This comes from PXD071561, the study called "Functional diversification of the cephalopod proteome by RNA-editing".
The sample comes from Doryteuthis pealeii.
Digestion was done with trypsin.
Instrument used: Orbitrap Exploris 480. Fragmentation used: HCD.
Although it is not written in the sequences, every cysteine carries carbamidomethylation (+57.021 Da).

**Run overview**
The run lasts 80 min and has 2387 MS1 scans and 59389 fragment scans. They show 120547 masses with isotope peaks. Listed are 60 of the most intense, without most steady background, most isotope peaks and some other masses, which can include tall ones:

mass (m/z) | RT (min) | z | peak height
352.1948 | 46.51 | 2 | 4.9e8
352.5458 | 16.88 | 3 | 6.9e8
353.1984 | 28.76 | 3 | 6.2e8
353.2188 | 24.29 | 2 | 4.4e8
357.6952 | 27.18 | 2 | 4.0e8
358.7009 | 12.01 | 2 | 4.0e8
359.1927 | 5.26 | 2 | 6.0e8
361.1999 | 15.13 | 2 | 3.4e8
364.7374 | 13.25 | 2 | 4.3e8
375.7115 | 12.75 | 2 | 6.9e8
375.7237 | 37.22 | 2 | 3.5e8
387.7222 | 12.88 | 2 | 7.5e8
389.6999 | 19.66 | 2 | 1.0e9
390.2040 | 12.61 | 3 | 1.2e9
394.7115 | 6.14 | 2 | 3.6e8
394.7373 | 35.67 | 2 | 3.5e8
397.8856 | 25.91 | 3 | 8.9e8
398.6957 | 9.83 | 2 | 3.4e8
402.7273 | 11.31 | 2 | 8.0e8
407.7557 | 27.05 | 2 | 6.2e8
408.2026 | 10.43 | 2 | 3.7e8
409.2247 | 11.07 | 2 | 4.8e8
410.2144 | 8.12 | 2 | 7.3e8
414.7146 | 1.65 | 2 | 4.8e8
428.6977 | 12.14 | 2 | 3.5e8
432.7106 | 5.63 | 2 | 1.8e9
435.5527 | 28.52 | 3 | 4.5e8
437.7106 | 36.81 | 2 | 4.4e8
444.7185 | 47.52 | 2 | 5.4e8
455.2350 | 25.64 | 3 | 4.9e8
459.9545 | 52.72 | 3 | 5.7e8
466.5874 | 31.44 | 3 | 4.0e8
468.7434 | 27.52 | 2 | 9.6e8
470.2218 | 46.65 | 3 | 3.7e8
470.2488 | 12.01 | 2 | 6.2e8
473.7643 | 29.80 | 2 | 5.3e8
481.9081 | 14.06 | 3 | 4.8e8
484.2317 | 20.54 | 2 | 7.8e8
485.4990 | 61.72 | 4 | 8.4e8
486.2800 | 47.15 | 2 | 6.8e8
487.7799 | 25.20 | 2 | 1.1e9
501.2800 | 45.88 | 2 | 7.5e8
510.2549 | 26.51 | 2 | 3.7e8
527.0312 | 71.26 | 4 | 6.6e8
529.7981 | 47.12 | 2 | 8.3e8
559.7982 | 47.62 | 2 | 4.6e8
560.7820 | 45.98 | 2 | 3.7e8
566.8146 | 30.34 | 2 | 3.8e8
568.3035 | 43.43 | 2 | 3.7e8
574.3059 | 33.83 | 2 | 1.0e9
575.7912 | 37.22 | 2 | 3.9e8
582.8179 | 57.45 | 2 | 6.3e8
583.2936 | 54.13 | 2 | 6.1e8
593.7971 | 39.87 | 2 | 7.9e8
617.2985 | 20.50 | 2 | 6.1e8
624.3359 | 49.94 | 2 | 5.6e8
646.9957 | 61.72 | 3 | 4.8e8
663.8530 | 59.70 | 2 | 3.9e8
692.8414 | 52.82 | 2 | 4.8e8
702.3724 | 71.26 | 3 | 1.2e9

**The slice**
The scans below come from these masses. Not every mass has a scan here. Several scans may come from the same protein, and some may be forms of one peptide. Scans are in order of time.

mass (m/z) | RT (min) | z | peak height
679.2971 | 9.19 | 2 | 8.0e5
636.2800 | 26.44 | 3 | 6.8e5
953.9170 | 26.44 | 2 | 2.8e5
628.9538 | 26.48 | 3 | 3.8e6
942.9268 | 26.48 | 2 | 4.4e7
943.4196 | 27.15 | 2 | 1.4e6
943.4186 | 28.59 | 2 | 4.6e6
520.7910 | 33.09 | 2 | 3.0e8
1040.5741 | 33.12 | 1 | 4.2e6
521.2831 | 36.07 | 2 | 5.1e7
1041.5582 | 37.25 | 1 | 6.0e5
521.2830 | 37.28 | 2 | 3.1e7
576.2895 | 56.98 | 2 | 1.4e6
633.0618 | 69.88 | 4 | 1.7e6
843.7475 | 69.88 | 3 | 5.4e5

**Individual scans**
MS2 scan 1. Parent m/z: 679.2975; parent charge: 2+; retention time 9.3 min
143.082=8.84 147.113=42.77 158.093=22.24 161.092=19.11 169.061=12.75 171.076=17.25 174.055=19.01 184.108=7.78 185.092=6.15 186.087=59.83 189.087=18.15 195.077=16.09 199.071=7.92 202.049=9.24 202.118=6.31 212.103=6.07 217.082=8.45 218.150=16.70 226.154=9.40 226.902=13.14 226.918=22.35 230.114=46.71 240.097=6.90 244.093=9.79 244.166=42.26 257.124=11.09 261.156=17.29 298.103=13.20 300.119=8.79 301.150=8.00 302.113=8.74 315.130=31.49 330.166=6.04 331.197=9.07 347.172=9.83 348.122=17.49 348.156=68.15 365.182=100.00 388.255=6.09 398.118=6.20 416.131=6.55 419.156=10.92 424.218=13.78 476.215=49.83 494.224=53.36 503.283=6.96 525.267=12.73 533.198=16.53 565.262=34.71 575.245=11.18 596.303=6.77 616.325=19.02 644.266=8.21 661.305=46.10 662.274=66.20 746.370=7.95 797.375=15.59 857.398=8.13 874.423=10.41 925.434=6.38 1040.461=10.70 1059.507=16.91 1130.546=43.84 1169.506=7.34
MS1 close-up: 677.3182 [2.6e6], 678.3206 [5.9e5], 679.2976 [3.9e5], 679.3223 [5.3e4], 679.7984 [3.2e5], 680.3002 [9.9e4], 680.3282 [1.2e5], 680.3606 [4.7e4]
Peaks accounted for:
mz,ion
147.11,y1
161.09,a2
171.08,b2-H2O
189.09,b2
261.16,y2
300.12,b3-H2O
424.22,y3
525.27,y4
596.30,y5
797.38,y7
925.43,y8
1040.46,y9
1169.51,y10
Shortlist: {"TSEDQSNATYNK": "high"}
Protein: Sodium/potassium-transporting ATPase subunit alpha (A4LAB2, Doryteuthis pealeii)

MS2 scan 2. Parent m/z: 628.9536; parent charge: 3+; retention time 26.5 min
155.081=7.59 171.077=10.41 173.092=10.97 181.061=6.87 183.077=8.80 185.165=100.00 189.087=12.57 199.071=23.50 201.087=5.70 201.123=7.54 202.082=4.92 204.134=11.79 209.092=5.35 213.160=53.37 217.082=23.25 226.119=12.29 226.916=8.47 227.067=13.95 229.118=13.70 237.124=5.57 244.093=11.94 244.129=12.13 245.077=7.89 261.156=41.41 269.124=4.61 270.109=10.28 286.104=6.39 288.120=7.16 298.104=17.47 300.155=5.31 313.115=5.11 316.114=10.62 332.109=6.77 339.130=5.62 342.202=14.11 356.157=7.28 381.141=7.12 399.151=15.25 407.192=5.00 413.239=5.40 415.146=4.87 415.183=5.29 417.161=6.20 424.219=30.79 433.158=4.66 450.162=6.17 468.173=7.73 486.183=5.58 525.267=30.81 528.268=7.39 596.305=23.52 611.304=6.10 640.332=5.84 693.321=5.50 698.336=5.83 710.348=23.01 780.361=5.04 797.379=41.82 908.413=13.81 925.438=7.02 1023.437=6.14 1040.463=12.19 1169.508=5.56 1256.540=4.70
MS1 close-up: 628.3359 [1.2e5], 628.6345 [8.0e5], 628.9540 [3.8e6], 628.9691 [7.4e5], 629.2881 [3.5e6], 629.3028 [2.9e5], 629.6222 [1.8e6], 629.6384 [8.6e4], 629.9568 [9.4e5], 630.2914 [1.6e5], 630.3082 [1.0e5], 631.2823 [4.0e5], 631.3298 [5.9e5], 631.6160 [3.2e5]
Compared with scan 1, the neutral mass is about 527.26 Da heavier. Shared peaks include that scan's y2, y3, y4, y5, y7, y8, y9 and y10.
Peaks accounted for:
mz,ion
155.08,int. AT-H2O
171.08,int. TS-H2O
173.09,int. AT
183.08,int. EA-H2O
185.17,a2
189.09,int. TS
199.07,int. DT-H2O
201.09,int. EA
201.12,int. VE-CO
202.08,int. SN
213.16,b2
217.08,int. DT
227.07,int. ED-H2O
229.12,int. VE
244.09,int. DQ
244.13,y2-NH3
245.08,int. ED
261.16,y2
270.11,int. ADT-H2O
288.12,int. ADT
298.10,int. EAD-H2O
300.16,int. VEA
316.11,int. EAD
332.11,int. SED
342.20,b3
407.19,y3-NH3
413.24,b4
415.18,int. VEAD
417.16,int. EADT
424.22,y3
433.16,int. DTSE
525.27,y4
528.27,b5
596.31,y5
611.30,b6-H2O
693.32,y6-NH3
698.34,b7-H2O
710.35,y6
797.38,y7
908.41,y8-NH3
925.44,y8
1023.44,y9-NH3
1040.46,y9
1169.51,y10
1256.54,y11
Shortlist: {"IVEADTSEDQSNATYNK": "high"}
Protein: Sodium/potassium-transporting ATPase subunit alpha (A4LAB2, Doryteuthis pealeii)

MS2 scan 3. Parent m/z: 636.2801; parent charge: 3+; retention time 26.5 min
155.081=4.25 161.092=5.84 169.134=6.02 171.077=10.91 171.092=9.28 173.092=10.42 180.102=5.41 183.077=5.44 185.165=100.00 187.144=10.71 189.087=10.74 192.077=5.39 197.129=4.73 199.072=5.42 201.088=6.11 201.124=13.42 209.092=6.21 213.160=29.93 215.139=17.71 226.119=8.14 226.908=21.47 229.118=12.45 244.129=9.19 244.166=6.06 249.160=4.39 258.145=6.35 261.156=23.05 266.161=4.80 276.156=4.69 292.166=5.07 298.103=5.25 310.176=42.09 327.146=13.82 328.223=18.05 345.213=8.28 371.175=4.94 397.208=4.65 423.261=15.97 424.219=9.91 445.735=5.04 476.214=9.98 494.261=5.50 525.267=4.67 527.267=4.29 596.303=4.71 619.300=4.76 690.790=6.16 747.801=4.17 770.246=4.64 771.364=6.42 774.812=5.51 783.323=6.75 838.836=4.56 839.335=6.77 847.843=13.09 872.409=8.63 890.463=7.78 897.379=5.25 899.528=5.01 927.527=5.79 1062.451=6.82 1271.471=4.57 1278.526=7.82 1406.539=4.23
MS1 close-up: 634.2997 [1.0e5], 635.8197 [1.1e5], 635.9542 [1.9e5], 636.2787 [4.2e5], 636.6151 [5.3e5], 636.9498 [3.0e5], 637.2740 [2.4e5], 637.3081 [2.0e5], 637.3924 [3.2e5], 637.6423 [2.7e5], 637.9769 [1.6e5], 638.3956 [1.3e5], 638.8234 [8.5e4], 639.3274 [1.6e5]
Against scan 2, this peptide measures about 21.98 Da heavier. Recurring here: that scan's b2, y2, y3, y4 and y5. Shifted by that mass: scan 2's y9 to 1062.45, y11 to 1278.53.
Peaks accounted for:
mz,ion
185.17,a2
213.16,b2
244.13,y2-NH3
261.16,y2
424.22,y3
525.27,y4
596.30,y5
747.80,y13++
774.81,y14-NH3++
783.32,y14++
838.84,y15-H2O++
839.34,y15-NH3++
847.84,y15++
897.38,y16++
1062.45,y9
1278.53,y11
Shortlist: {"IVEADTSEDQSNATYNK, carrying a sodium ion in place of a proton (+21.982 Da) at an undetermined site": "fairly high"}
Protein: Sodium/potassium-transporting ATPase subunit alpha (A4LAB2, Doryteuthis pealeii)

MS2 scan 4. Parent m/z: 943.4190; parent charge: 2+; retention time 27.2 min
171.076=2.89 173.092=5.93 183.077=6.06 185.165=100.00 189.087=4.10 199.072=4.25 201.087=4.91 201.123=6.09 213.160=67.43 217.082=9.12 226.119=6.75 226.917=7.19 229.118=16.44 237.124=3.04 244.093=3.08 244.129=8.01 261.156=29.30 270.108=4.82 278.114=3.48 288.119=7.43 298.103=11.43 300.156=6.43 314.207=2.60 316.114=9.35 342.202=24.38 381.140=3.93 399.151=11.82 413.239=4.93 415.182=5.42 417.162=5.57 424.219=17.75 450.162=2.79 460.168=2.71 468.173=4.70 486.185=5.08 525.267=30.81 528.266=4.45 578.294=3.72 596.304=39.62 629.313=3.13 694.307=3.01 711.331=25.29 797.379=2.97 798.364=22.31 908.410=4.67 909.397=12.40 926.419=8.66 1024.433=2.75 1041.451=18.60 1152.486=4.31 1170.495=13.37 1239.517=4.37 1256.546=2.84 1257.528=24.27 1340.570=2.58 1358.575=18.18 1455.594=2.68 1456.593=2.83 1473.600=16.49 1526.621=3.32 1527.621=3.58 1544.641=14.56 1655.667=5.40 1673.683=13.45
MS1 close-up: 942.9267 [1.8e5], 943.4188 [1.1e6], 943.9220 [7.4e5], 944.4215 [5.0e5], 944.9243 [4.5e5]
Compared with scan 2, the neutral mass is about 0.98 Da heavier. Shared peaks include that scan's b2, b3, b4, b5, y2, y3, y4 and y5. Shifted by that mass: that scan's y6 to 711.33, y7 to 798.36, y8 to 926.42, y9 to 1041.45, y10 to 1170.50.
Peaks accounted for:
mz,ion
171.08,int. TS-H2O
173.09,int. AT
183.08,int. EA-H2O
185.17,a2
189.09,int. TS
199.07,int. DT-H2O
201.09,int. EA
201.12,int. VE-CO
213.16,b2
217.08,int. DT
229.12,int. VE
244.09,int. DQ
244.13,y2-NH3
261.16,y2
270.11,int. ADT-H2O
278.11,int. YN
288.12,int. ADT
298.10,int. EAD-H2O
300.16,int. VEA
314.21,a3
316.11,int. EAD
342.20,b3
413.24,b4
415.18,int. VEAD
417.16,int. EADT
424.22,y3
460.17,int. SEDQ
525.27,y4
528.27,b5
578.29,y5-H2O
596.30,y5
629.31,b6
694.31,y6-NH3
711.33,y6
798.36,y7
908.41,y8-H2O
909.40,y8-NH3
926.42,y8
1041.45,y9
1152.49,y10-H2O
1170.50,y10
1239.52,y11-H2O
1257.53,y11
1340.57,y12-H2O
1358.58,y12
1455.59,y13-H2O
1456.59,y13-H2O M+1
1473.60,y13
1526.62,y14-H2O
1527.62,y14-NH3
1544.64,y14
1655.67,y15-H2O
1673.68,y15
Shortlist: {"IVEADTSEDQSN(+0.98)ATYNK": "high"}
Protein: Sodium/potassium-transporting ATPase subunit alpha (A4LAB2, Doryteuthis pealeii)

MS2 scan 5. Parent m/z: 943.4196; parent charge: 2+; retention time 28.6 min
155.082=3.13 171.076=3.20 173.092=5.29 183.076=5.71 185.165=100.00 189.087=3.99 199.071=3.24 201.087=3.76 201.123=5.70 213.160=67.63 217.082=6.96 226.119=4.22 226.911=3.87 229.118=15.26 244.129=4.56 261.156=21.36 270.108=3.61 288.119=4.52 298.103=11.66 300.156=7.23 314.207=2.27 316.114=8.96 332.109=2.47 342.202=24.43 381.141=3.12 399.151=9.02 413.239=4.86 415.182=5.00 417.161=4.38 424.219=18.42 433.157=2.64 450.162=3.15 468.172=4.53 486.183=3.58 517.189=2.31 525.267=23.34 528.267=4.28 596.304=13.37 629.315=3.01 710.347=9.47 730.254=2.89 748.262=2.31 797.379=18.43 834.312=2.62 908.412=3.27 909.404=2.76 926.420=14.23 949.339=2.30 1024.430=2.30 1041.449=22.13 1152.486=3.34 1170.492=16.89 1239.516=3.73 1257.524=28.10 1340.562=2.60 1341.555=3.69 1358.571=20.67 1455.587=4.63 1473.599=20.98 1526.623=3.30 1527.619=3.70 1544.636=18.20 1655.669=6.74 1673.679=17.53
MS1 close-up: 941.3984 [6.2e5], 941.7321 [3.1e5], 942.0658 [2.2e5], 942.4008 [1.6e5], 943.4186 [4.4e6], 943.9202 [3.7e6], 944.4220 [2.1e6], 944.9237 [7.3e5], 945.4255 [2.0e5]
The same precursor as scan 4. A modification may sit on another residue here, which would move the fragments between the two sites. Recurring here: scan 4's y8, y9, y10, y11, y12, y13, y14 and y15.
Peaks accounted for:
mz,ion
155.08,int. AT-H2O
171.08,int. TS-H2O
173.09,int. AT
183.08,int. EA-H2O
185.17,a2
189.09,int. TS
199.07,int. DT-H2O
201.09,int. EA
201.12,int. VE-CO
213.16,b2
217.08,int. DT
229.12,int. VE
244.13,y2-NH3
261.16,y2
270.11,int. ADT-H2O
288.12,int. ADT
298.10,int. EAD-H2O
300.16,int. VEA
314.21,a3
316.11,int. EAD
332.11,int. SED
342.20,b3
413.24,b4
415.18,int. VEAD
417.16,int. EADT
424.22,y3
433.16,int. DTSE
525.27,y4
528.27,b5
596.30,y5
629.32,b6
710.35,y6
797.38,y7
908.41,y8-H2O
926.42,y8
1024.43,y9-NH3
1041.45,y9
1152.49,y10-H2O
1170.49,y10
1239.52,y11-H2O
1257.52,y11
1340.56,y12-H2O
1341.56,y12-NH3
1358.57,y12
1455.59,y13-H2O
1473.60,y13
1526.62,y14-H2O
1527.62,y14-NH3
1544.64,y14
1655.67,y15-H2O
1673.68,y15
Shortlist: {"IVEADTSEDQ(+0.98)SNATYNK": "high"}
Protein: Sodium/potassium-transporting ATPase subunit alpha (A4LAB2, Doryteuthis pealeii)

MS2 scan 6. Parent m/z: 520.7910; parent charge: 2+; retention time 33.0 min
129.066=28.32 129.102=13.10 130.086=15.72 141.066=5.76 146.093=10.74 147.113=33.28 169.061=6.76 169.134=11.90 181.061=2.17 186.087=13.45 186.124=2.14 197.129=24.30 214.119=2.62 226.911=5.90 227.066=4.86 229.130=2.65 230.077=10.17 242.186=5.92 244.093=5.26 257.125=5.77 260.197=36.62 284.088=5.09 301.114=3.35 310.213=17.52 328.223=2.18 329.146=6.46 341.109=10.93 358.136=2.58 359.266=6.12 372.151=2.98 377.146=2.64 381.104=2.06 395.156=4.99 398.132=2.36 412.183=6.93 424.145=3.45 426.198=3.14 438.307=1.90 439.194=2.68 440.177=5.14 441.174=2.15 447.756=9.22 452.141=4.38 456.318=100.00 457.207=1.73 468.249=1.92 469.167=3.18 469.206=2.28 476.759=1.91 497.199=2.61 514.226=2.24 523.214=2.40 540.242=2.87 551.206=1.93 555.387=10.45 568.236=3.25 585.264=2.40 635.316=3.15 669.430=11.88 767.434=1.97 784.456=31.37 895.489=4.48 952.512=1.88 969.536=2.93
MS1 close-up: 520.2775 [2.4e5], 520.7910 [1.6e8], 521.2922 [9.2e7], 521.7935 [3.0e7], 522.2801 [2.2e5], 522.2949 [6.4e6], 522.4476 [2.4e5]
Peaks accounted for:
mz,ion
129.07,b2
129.10,y1-H2O
130.09,y1-NH3
147.11,y1
169.13,int. VP-CO
186.09,int. GQ
186.12,int. NV-CO
197.13,int. VP
214.12,int. NV
229.13,a3
230.08,int. DN
242.19,y2-H2O
244.09,int. QD
257.13,b3
260.20,y2
301.11,int. GQD
310.21,int. PVL
329.15,int. DNV
358.14,int. QDN
359.27,y3
372.15,b4
426.20,int. DNVP
438.31,y4-H2O
447.76,y8-H2O++
456.32,y4
457.21,int. QDNV
469.17,b5-NH3
476.76,y9-NH3++
555.39,y5
568.24,b6-NH3
585.26,b6
669.43,y6
767.43,y7-NH3
784.46,y7
895.49,y8-NH3
952.51,y9-NH3
969.54,y9
Shortlist: {"AGQDNVPVLK": "high"}
Protein: Sodium/potassium-transporting ATPase subunit alpha (A4LAB2, Doryteuthis pealeii)

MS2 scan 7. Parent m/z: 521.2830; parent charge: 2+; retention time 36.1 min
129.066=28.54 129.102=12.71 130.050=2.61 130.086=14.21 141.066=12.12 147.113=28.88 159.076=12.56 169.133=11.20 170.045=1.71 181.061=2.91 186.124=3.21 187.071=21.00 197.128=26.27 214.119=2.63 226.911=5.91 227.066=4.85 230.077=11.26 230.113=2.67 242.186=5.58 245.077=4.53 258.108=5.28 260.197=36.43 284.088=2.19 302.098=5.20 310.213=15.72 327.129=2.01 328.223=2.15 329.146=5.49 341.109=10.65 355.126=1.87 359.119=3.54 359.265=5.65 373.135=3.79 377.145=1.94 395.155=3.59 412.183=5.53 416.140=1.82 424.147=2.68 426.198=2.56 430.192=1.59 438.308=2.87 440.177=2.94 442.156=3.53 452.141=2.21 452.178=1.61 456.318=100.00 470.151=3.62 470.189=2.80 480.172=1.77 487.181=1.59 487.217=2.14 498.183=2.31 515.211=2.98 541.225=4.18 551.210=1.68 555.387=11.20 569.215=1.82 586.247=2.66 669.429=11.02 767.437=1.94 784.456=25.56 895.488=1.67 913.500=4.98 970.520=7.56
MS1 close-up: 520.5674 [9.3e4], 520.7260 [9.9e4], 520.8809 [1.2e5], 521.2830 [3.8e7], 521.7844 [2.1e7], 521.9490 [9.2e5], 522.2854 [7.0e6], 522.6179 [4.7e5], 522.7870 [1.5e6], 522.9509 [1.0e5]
Compared with scan 6, this peptide measures about 0.98 Da heavier. Recurring here: that scan's b2, y1, y2, y3, y4, y5, y6 and y7. Moved by the same mass: that scan's b3 to 258.11, b4 to 373.14, b6 to 586.25, y9 to 970.52.
Peaks accounted for:
mz,ion
129.07,b2
129.10,y1-H2O
130.09,y1-NH3
147.11,y1
159.08,int. GQ(+0.98)-CO
169.13,int. VP-CO
186.12,int. NV-CO
187.07,int. GQ(+0.98)
197.13,int. VP
214.12,int. NV
230.08,int. DN
230.11,a3
242.19,y2-H2O
245.08,int. Q(+0.98)D
258.11,b3
260.20,y2
302.10,int. GQ(+0.98)D
310.21,int. PVL
329.15,int. DNV
355.13,b4-H2O
359.12,int. Q(+0.98)DN
359.27,y3
373.14,b4
416.14,int. GQ(+0.98)DN
426.20,int. DNVP
438.31,y4-H2O
456.32,y4
470.15,b5-NH3
487.18,b5
555.39,y5
569.22,b6-NH3
586.25,b6
669.43,y6
767.44,y7-NH3
784.46,y7
895.49,y8-H2O
913.50,y8
970.52,y9
Shortlist: {"AGQ(+0.98)DNVPVLK": "high"}
Protein: Sodium/potassium-transporting ATPase subunit alpha (A4LAB2, Doryteuthis pealeii)

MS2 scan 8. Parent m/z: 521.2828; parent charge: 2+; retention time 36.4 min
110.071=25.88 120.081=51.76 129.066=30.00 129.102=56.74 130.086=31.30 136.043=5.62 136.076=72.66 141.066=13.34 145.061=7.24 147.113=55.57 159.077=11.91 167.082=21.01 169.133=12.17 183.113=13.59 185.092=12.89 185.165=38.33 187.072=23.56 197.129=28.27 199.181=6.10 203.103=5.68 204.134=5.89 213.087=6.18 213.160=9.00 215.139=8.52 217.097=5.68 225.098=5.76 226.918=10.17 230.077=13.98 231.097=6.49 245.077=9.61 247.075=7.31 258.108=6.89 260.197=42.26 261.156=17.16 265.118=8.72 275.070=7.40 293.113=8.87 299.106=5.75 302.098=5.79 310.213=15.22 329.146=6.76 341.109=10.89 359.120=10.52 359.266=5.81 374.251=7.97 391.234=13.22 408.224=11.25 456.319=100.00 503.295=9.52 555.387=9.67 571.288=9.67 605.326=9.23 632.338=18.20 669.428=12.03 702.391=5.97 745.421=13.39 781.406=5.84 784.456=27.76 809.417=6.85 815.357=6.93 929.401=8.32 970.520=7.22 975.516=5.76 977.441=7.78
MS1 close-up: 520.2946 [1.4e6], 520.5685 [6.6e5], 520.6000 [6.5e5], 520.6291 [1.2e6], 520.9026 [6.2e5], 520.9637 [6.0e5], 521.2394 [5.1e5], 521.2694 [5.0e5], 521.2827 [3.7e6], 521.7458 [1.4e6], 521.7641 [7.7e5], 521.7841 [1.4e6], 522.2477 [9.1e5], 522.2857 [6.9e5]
Same precursor as scan 7 and at about the same time. The peaks in common include that scan's y1, y2, y3, y4, y5, y6, y7 and y9.
Peaks accounted for:
mz,ion
129.07,b2
129.10,y1-H2O
130.09,y1-NH3
147.11,y1
258.11,b3
260.20,y2
302.10,int. GQ(+0.98)D
310.21,int. PVL
329.15,int. DNV
359.12,int. Q(+0.98)DN
359.27,y3
456.32,y4
555.39,y5
669.43,y6
784.46,y7
970.52,y9
Shortlist: {"AGQ(+0.98)DNVPVLK": "high"}
Protein: Sodium/potassium-transporting ATPase subunit alpha (A4LAB2, Doryteuthis pealeii)

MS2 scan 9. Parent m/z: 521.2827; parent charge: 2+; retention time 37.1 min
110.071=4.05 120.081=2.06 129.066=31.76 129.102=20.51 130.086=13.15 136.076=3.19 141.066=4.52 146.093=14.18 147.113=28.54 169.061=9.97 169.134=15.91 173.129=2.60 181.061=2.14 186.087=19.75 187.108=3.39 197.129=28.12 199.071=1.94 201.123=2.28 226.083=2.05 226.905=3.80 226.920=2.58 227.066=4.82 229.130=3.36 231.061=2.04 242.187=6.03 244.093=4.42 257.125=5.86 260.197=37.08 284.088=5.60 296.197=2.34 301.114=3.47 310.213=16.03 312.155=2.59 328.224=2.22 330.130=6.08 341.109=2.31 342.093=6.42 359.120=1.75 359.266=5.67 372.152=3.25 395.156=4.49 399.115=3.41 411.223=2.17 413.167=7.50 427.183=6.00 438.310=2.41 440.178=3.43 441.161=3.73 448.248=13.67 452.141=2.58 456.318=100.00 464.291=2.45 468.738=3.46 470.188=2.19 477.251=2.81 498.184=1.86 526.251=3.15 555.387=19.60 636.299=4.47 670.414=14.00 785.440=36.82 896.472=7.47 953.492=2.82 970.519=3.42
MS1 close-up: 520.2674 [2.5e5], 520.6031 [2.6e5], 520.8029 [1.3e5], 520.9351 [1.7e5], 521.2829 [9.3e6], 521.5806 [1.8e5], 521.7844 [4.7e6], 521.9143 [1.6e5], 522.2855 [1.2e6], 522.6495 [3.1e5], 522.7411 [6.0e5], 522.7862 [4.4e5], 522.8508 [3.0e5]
Same precursor as scan 8. A modification may sit on another residue here, which would move the fragments between the two sites. The peaks in common include scan 8's b2, y1, y2, y3, y4, y5 and y9.
Peaks accounted for:
mz,ion
129.07,b2
129.10,y1-H2O
130.09,y1-NH3
147.11,y1
169.13,int. VP-CO
186.09,int. GQ
197.13,int. VP
229.13,a3
231.06,int. DN(+0.98)
242.19,y2-H2O
244.09,int. QD
257.13,b3
260.20,y2
296.20,int. VPV
301.11,int. GQD
310.21,int. PVL
312.16,int. N(+0.98)VP
330.13,int. DN(+0.98)V
359.12,int. QDN(+0.98)
359.27,y3
372.15,b4
411.22,int. N(+0.98)VPV
427.18,int. DN(+0.98)VP
438.31,y4-H2O
448.25,y8-H2O++
456.32,y4
477.25,y9-NH3++
555.39,y5
670.41,y6
785.44,y7
896.47,y8-NH3
953.49,y9-NH3
970.52,y9
Shortlist: {"AGQDN(+0.98)VPVLK": "high"}
Protein: Sodium/potassium-transporting ATPase subunit alpha (A4LAB2, Doryteuthis pealeii)

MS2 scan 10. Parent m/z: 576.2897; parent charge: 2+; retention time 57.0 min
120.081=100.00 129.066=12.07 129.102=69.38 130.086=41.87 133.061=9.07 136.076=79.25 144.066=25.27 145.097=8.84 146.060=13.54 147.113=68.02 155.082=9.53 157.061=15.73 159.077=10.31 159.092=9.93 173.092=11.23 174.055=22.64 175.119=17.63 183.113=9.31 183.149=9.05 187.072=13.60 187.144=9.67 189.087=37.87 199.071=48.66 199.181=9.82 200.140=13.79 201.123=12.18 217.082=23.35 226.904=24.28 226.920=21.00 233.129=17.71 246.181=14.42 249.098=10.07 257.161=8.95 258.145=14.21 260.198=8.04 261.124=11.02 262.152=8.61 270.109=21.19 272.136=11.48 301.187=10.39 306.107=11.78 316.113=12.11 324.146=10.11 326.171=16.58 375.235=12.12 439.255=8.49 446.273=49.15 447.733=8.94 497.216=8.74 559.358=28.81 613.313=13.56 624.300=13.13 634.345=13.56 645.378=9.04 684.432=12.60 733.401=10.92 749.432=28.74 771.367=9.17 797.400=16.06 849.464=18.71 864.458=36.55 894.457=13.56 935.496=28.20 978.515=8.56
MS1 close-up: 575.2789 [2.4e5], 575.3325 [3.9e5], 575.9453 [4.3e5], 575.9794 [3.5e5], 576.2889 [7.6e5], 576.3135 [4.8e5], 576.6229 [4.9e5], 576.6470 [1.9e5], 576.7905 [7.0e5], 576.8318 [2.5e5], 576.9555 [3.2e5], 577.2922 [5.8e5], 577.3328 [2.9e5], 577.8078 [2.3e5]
Peaks accounted for:
mz,ion
159.09,Imm-W
175.12,y1
189.09,a2
199.07,b2-H2O
217.08,b2
262.15,y2
270.11,b3-H2O
375.24,y3
446.27,y4
559.36,y5
749.43,y6
864.46,y7
935.50,y8
Shortlist: {"DTADW(+3.99)IALSR": "fairly high"}
Protein: Sodium/potassium-transporting ATPase subunit alpha (A4LAB2, Doryteuthis pealeii)

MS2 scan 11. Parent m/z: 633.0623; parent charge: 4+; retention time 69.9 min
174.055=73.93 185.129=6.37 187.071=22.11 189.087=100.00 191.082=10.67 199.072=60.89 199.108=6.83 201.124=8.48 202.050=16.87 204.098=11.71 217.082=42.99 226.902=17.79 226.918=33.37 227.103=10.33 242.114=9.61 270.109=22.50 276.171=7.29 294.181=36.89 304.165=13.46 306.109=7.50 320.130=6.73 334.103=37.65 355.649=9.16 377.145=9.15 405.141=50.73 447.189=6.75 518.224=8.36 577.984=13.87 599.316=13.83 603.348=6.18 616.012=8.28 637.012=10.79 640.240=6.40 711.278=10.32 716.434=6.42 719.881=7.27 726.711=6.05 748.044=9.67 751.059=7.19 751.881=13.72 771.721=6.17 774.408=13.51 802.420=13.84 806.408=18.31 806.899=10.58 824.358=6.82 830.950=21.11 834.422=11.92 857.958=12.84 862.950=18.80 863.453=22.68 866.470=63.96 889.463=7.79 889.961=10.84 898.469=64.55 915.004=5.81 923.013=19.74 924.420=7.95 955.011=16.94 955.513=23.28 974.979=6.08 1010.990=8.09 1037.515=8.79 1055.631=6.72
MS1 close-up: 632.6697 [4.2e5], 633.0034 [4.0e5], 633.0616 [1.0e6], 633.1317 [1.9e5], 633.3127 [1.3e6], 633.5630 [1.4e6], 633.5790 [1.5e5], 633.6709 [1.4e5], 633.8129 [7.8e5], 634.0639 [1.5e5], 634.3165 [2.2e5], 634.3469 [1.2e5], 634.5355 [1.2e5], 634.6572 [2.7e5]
Peaks accounted for:
mz,ion
189.09,a2
199.07,b2-H2O
217.08,b2
270.11,b3-H2O
276.17,y2-H2O
294.18,y2
405.14,int. ADW(+31.99)
447.19,int. DW(+31.99)I
518.22,int. ADW(+31.99)I
599.32,y15+++
637.01,y16+++
748.04,y18+++
771.72,y19+++
774.41,y13-CH4SO++
806.41,y13++
830.95,y14-CH4SO++
862.95,y14++
863.45,y14++ M+1
866.47,y15-CH4SO++
889.46,y15-H2O++
889.96,y15-NH3++
898.47,y15++
923.01,y16-CH4SO++
955.01,y16++
955.51,y16++ M+1
1037.52,y8
Shortlist: {"DTADW(+31.99)IALSRIAM(+15.99)LCNRAEFK": "low"}
Protein: Sodium/potassium-transporting ATPase subunit alpha (A4LAB2, Doryteuthis pealeii), if the peptide is right

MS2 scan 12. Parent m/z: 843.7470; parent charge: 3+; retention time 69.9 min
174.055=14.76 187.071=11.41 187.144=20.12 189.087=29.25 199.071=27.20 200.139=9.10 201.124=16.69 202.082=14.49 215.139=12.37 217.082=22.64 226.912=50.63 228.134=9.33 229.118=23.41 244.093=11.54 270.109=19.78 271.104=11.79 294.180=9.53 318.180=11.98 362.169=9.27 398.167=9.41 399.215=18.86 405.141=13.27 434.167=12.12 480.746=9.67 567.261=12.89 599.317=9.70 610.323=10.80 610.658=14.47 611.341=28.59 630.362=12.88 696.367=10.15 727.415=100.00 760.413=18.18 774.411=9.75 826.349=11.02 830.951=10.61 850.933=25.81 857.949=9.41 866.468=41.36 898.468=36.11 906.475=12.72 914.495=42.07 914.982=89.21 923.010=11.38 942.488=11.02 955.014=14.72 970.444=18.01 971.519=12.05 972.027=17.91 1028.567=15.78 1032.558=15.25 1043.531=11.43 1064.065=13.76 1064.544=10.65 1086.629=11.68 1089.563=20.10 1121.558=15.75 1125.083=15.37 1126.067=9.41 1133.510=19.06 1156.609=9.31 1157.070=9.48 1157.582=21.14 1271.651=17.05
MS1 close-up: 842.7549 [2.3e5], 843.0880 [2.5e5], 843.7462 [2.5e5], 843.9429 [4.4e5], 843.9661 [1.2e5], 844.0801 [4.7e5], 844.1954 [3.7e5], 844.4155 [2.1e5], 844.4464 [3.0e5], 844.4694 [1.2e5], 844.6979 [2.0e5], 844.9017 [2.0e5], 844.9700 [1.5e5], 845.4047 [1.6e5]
Peaks accounted for:
mz,ion
189.09,a2
199.07,b2-H2O
217.08,b2
270.11,b3-H2O
294.18,y2
866.47,y15-CH4SO++
898.47,y15++
923.01,y16-CH4SO++
955.01,y16++
1064.07,y17++
1089.56,y18-CH4SO++
1121.56,y18++
1125.08,y19-CH4SO++
1157.07,y19++
1157.58,y19++ M+1
Shortlist: {"DTADW(+31.99)IALSRIAM(+15.99)LCNRAEFK": "low"}
Protein: Sodium/potassium-transporting ATPase subunit alpha (A4LAB2, Doryteuthis pealeii), if the peptide is right

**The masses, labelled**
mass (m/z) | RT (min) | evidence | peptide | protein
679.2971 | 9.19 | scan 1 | TSEDQSNATYNK | Sodium/potassium-transporting ATPase subunit alpha (A4LAB2)
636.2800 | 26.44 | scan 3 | IVEADTSEDQSNATYNK and a sodium ion in place of a proton (+21.982 Da), position not fixed by the fragments | Sodium/potassium-transporting ATPase subunit alpha (A4LAB2)
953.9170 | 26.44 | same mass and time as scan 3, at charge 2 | IVEADTSEDQSNATYNK plus a sodium ion in place of a proton (+21.982 Da), site not determined | Sodium/potassium-transporting ATPase subunit alpha (A4LAB2)
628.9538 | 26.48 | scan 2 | IVEADTSEDQSNATYNK | Sodium/potassium-transporting ATPase subunit alpha (A4LAB2)
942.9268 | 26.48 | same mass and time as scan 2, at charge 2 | IVEADTSEDQSNATYNK | Sodium/potassium-transporting ATPase subunit alpha (A4LAB2)
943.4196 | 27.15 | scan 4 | IVEADTSEDQSN(+0.98)ATYNK | Sodium/potassium-transporting ATPase subunit alpha (A4LAB2)
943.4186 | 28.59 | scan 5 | IVEADTSEDQ(+0.98)SNATYNK | Sodium/potassium-transporting ATPase subunit alpha (A4LAB2)
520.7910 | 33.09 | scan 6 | AGQDNVPVLK | Sodium/potassium-transporting ATPase subunit alpha (A4LAB2)
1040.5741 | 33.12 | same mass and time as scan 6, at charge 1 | AGQDNVPVLK | Sodium/potassium-transporting ATPase subunit alpha (A4LAB2)
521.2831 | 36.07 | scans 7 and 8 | AGQ(+0.98)DNVPVLK | Sodium/potassium-transporting ATPase subunit alpha (A4LAB2)
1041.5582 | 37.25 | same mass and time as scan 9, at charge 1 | AGQDN(+0.98)VPVLK | Sodium/potassium-transporting ATPase subunit alpha (A4LAB2)
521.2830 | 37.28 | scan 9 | AGQDN(+0.98)VPVLK | Sodium/potassium-transporting ATPase subunit alpha (A4LAB2)
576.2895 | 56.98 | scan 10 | DTADW(+3.99)IALSR | Sodium/potassium-transporting ATPase subunit alpha (A4LAB2)
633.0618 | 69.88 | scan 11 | DTADW(+31.99)IALSRIAM(+15.99)LCNRAEFK (only a guess) | Sodium/potassium-transporting ATPase subunit alpha (A4LAB2), if the peptide is right
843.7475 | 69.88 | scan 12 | DTADW(+31.99)IALSRIAM(+15.99)LCNRAEFK (only a guess) | Sodium/potassium-transporting ATPase subunit alpha (A4LAB2), if the peptide is right

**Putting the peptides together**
- Scans 1, 2, 3, 4, 5, 6, 7, 8, 9 and 10: 4 peptides of Sodium/potassium-transporting ATPase subunit alpha (A4LAB2, Doryteuthis pealeii). These scans cover residues 402-428 and 440-449 of its 1028 residues. Scans 11 and 12 may belong here too.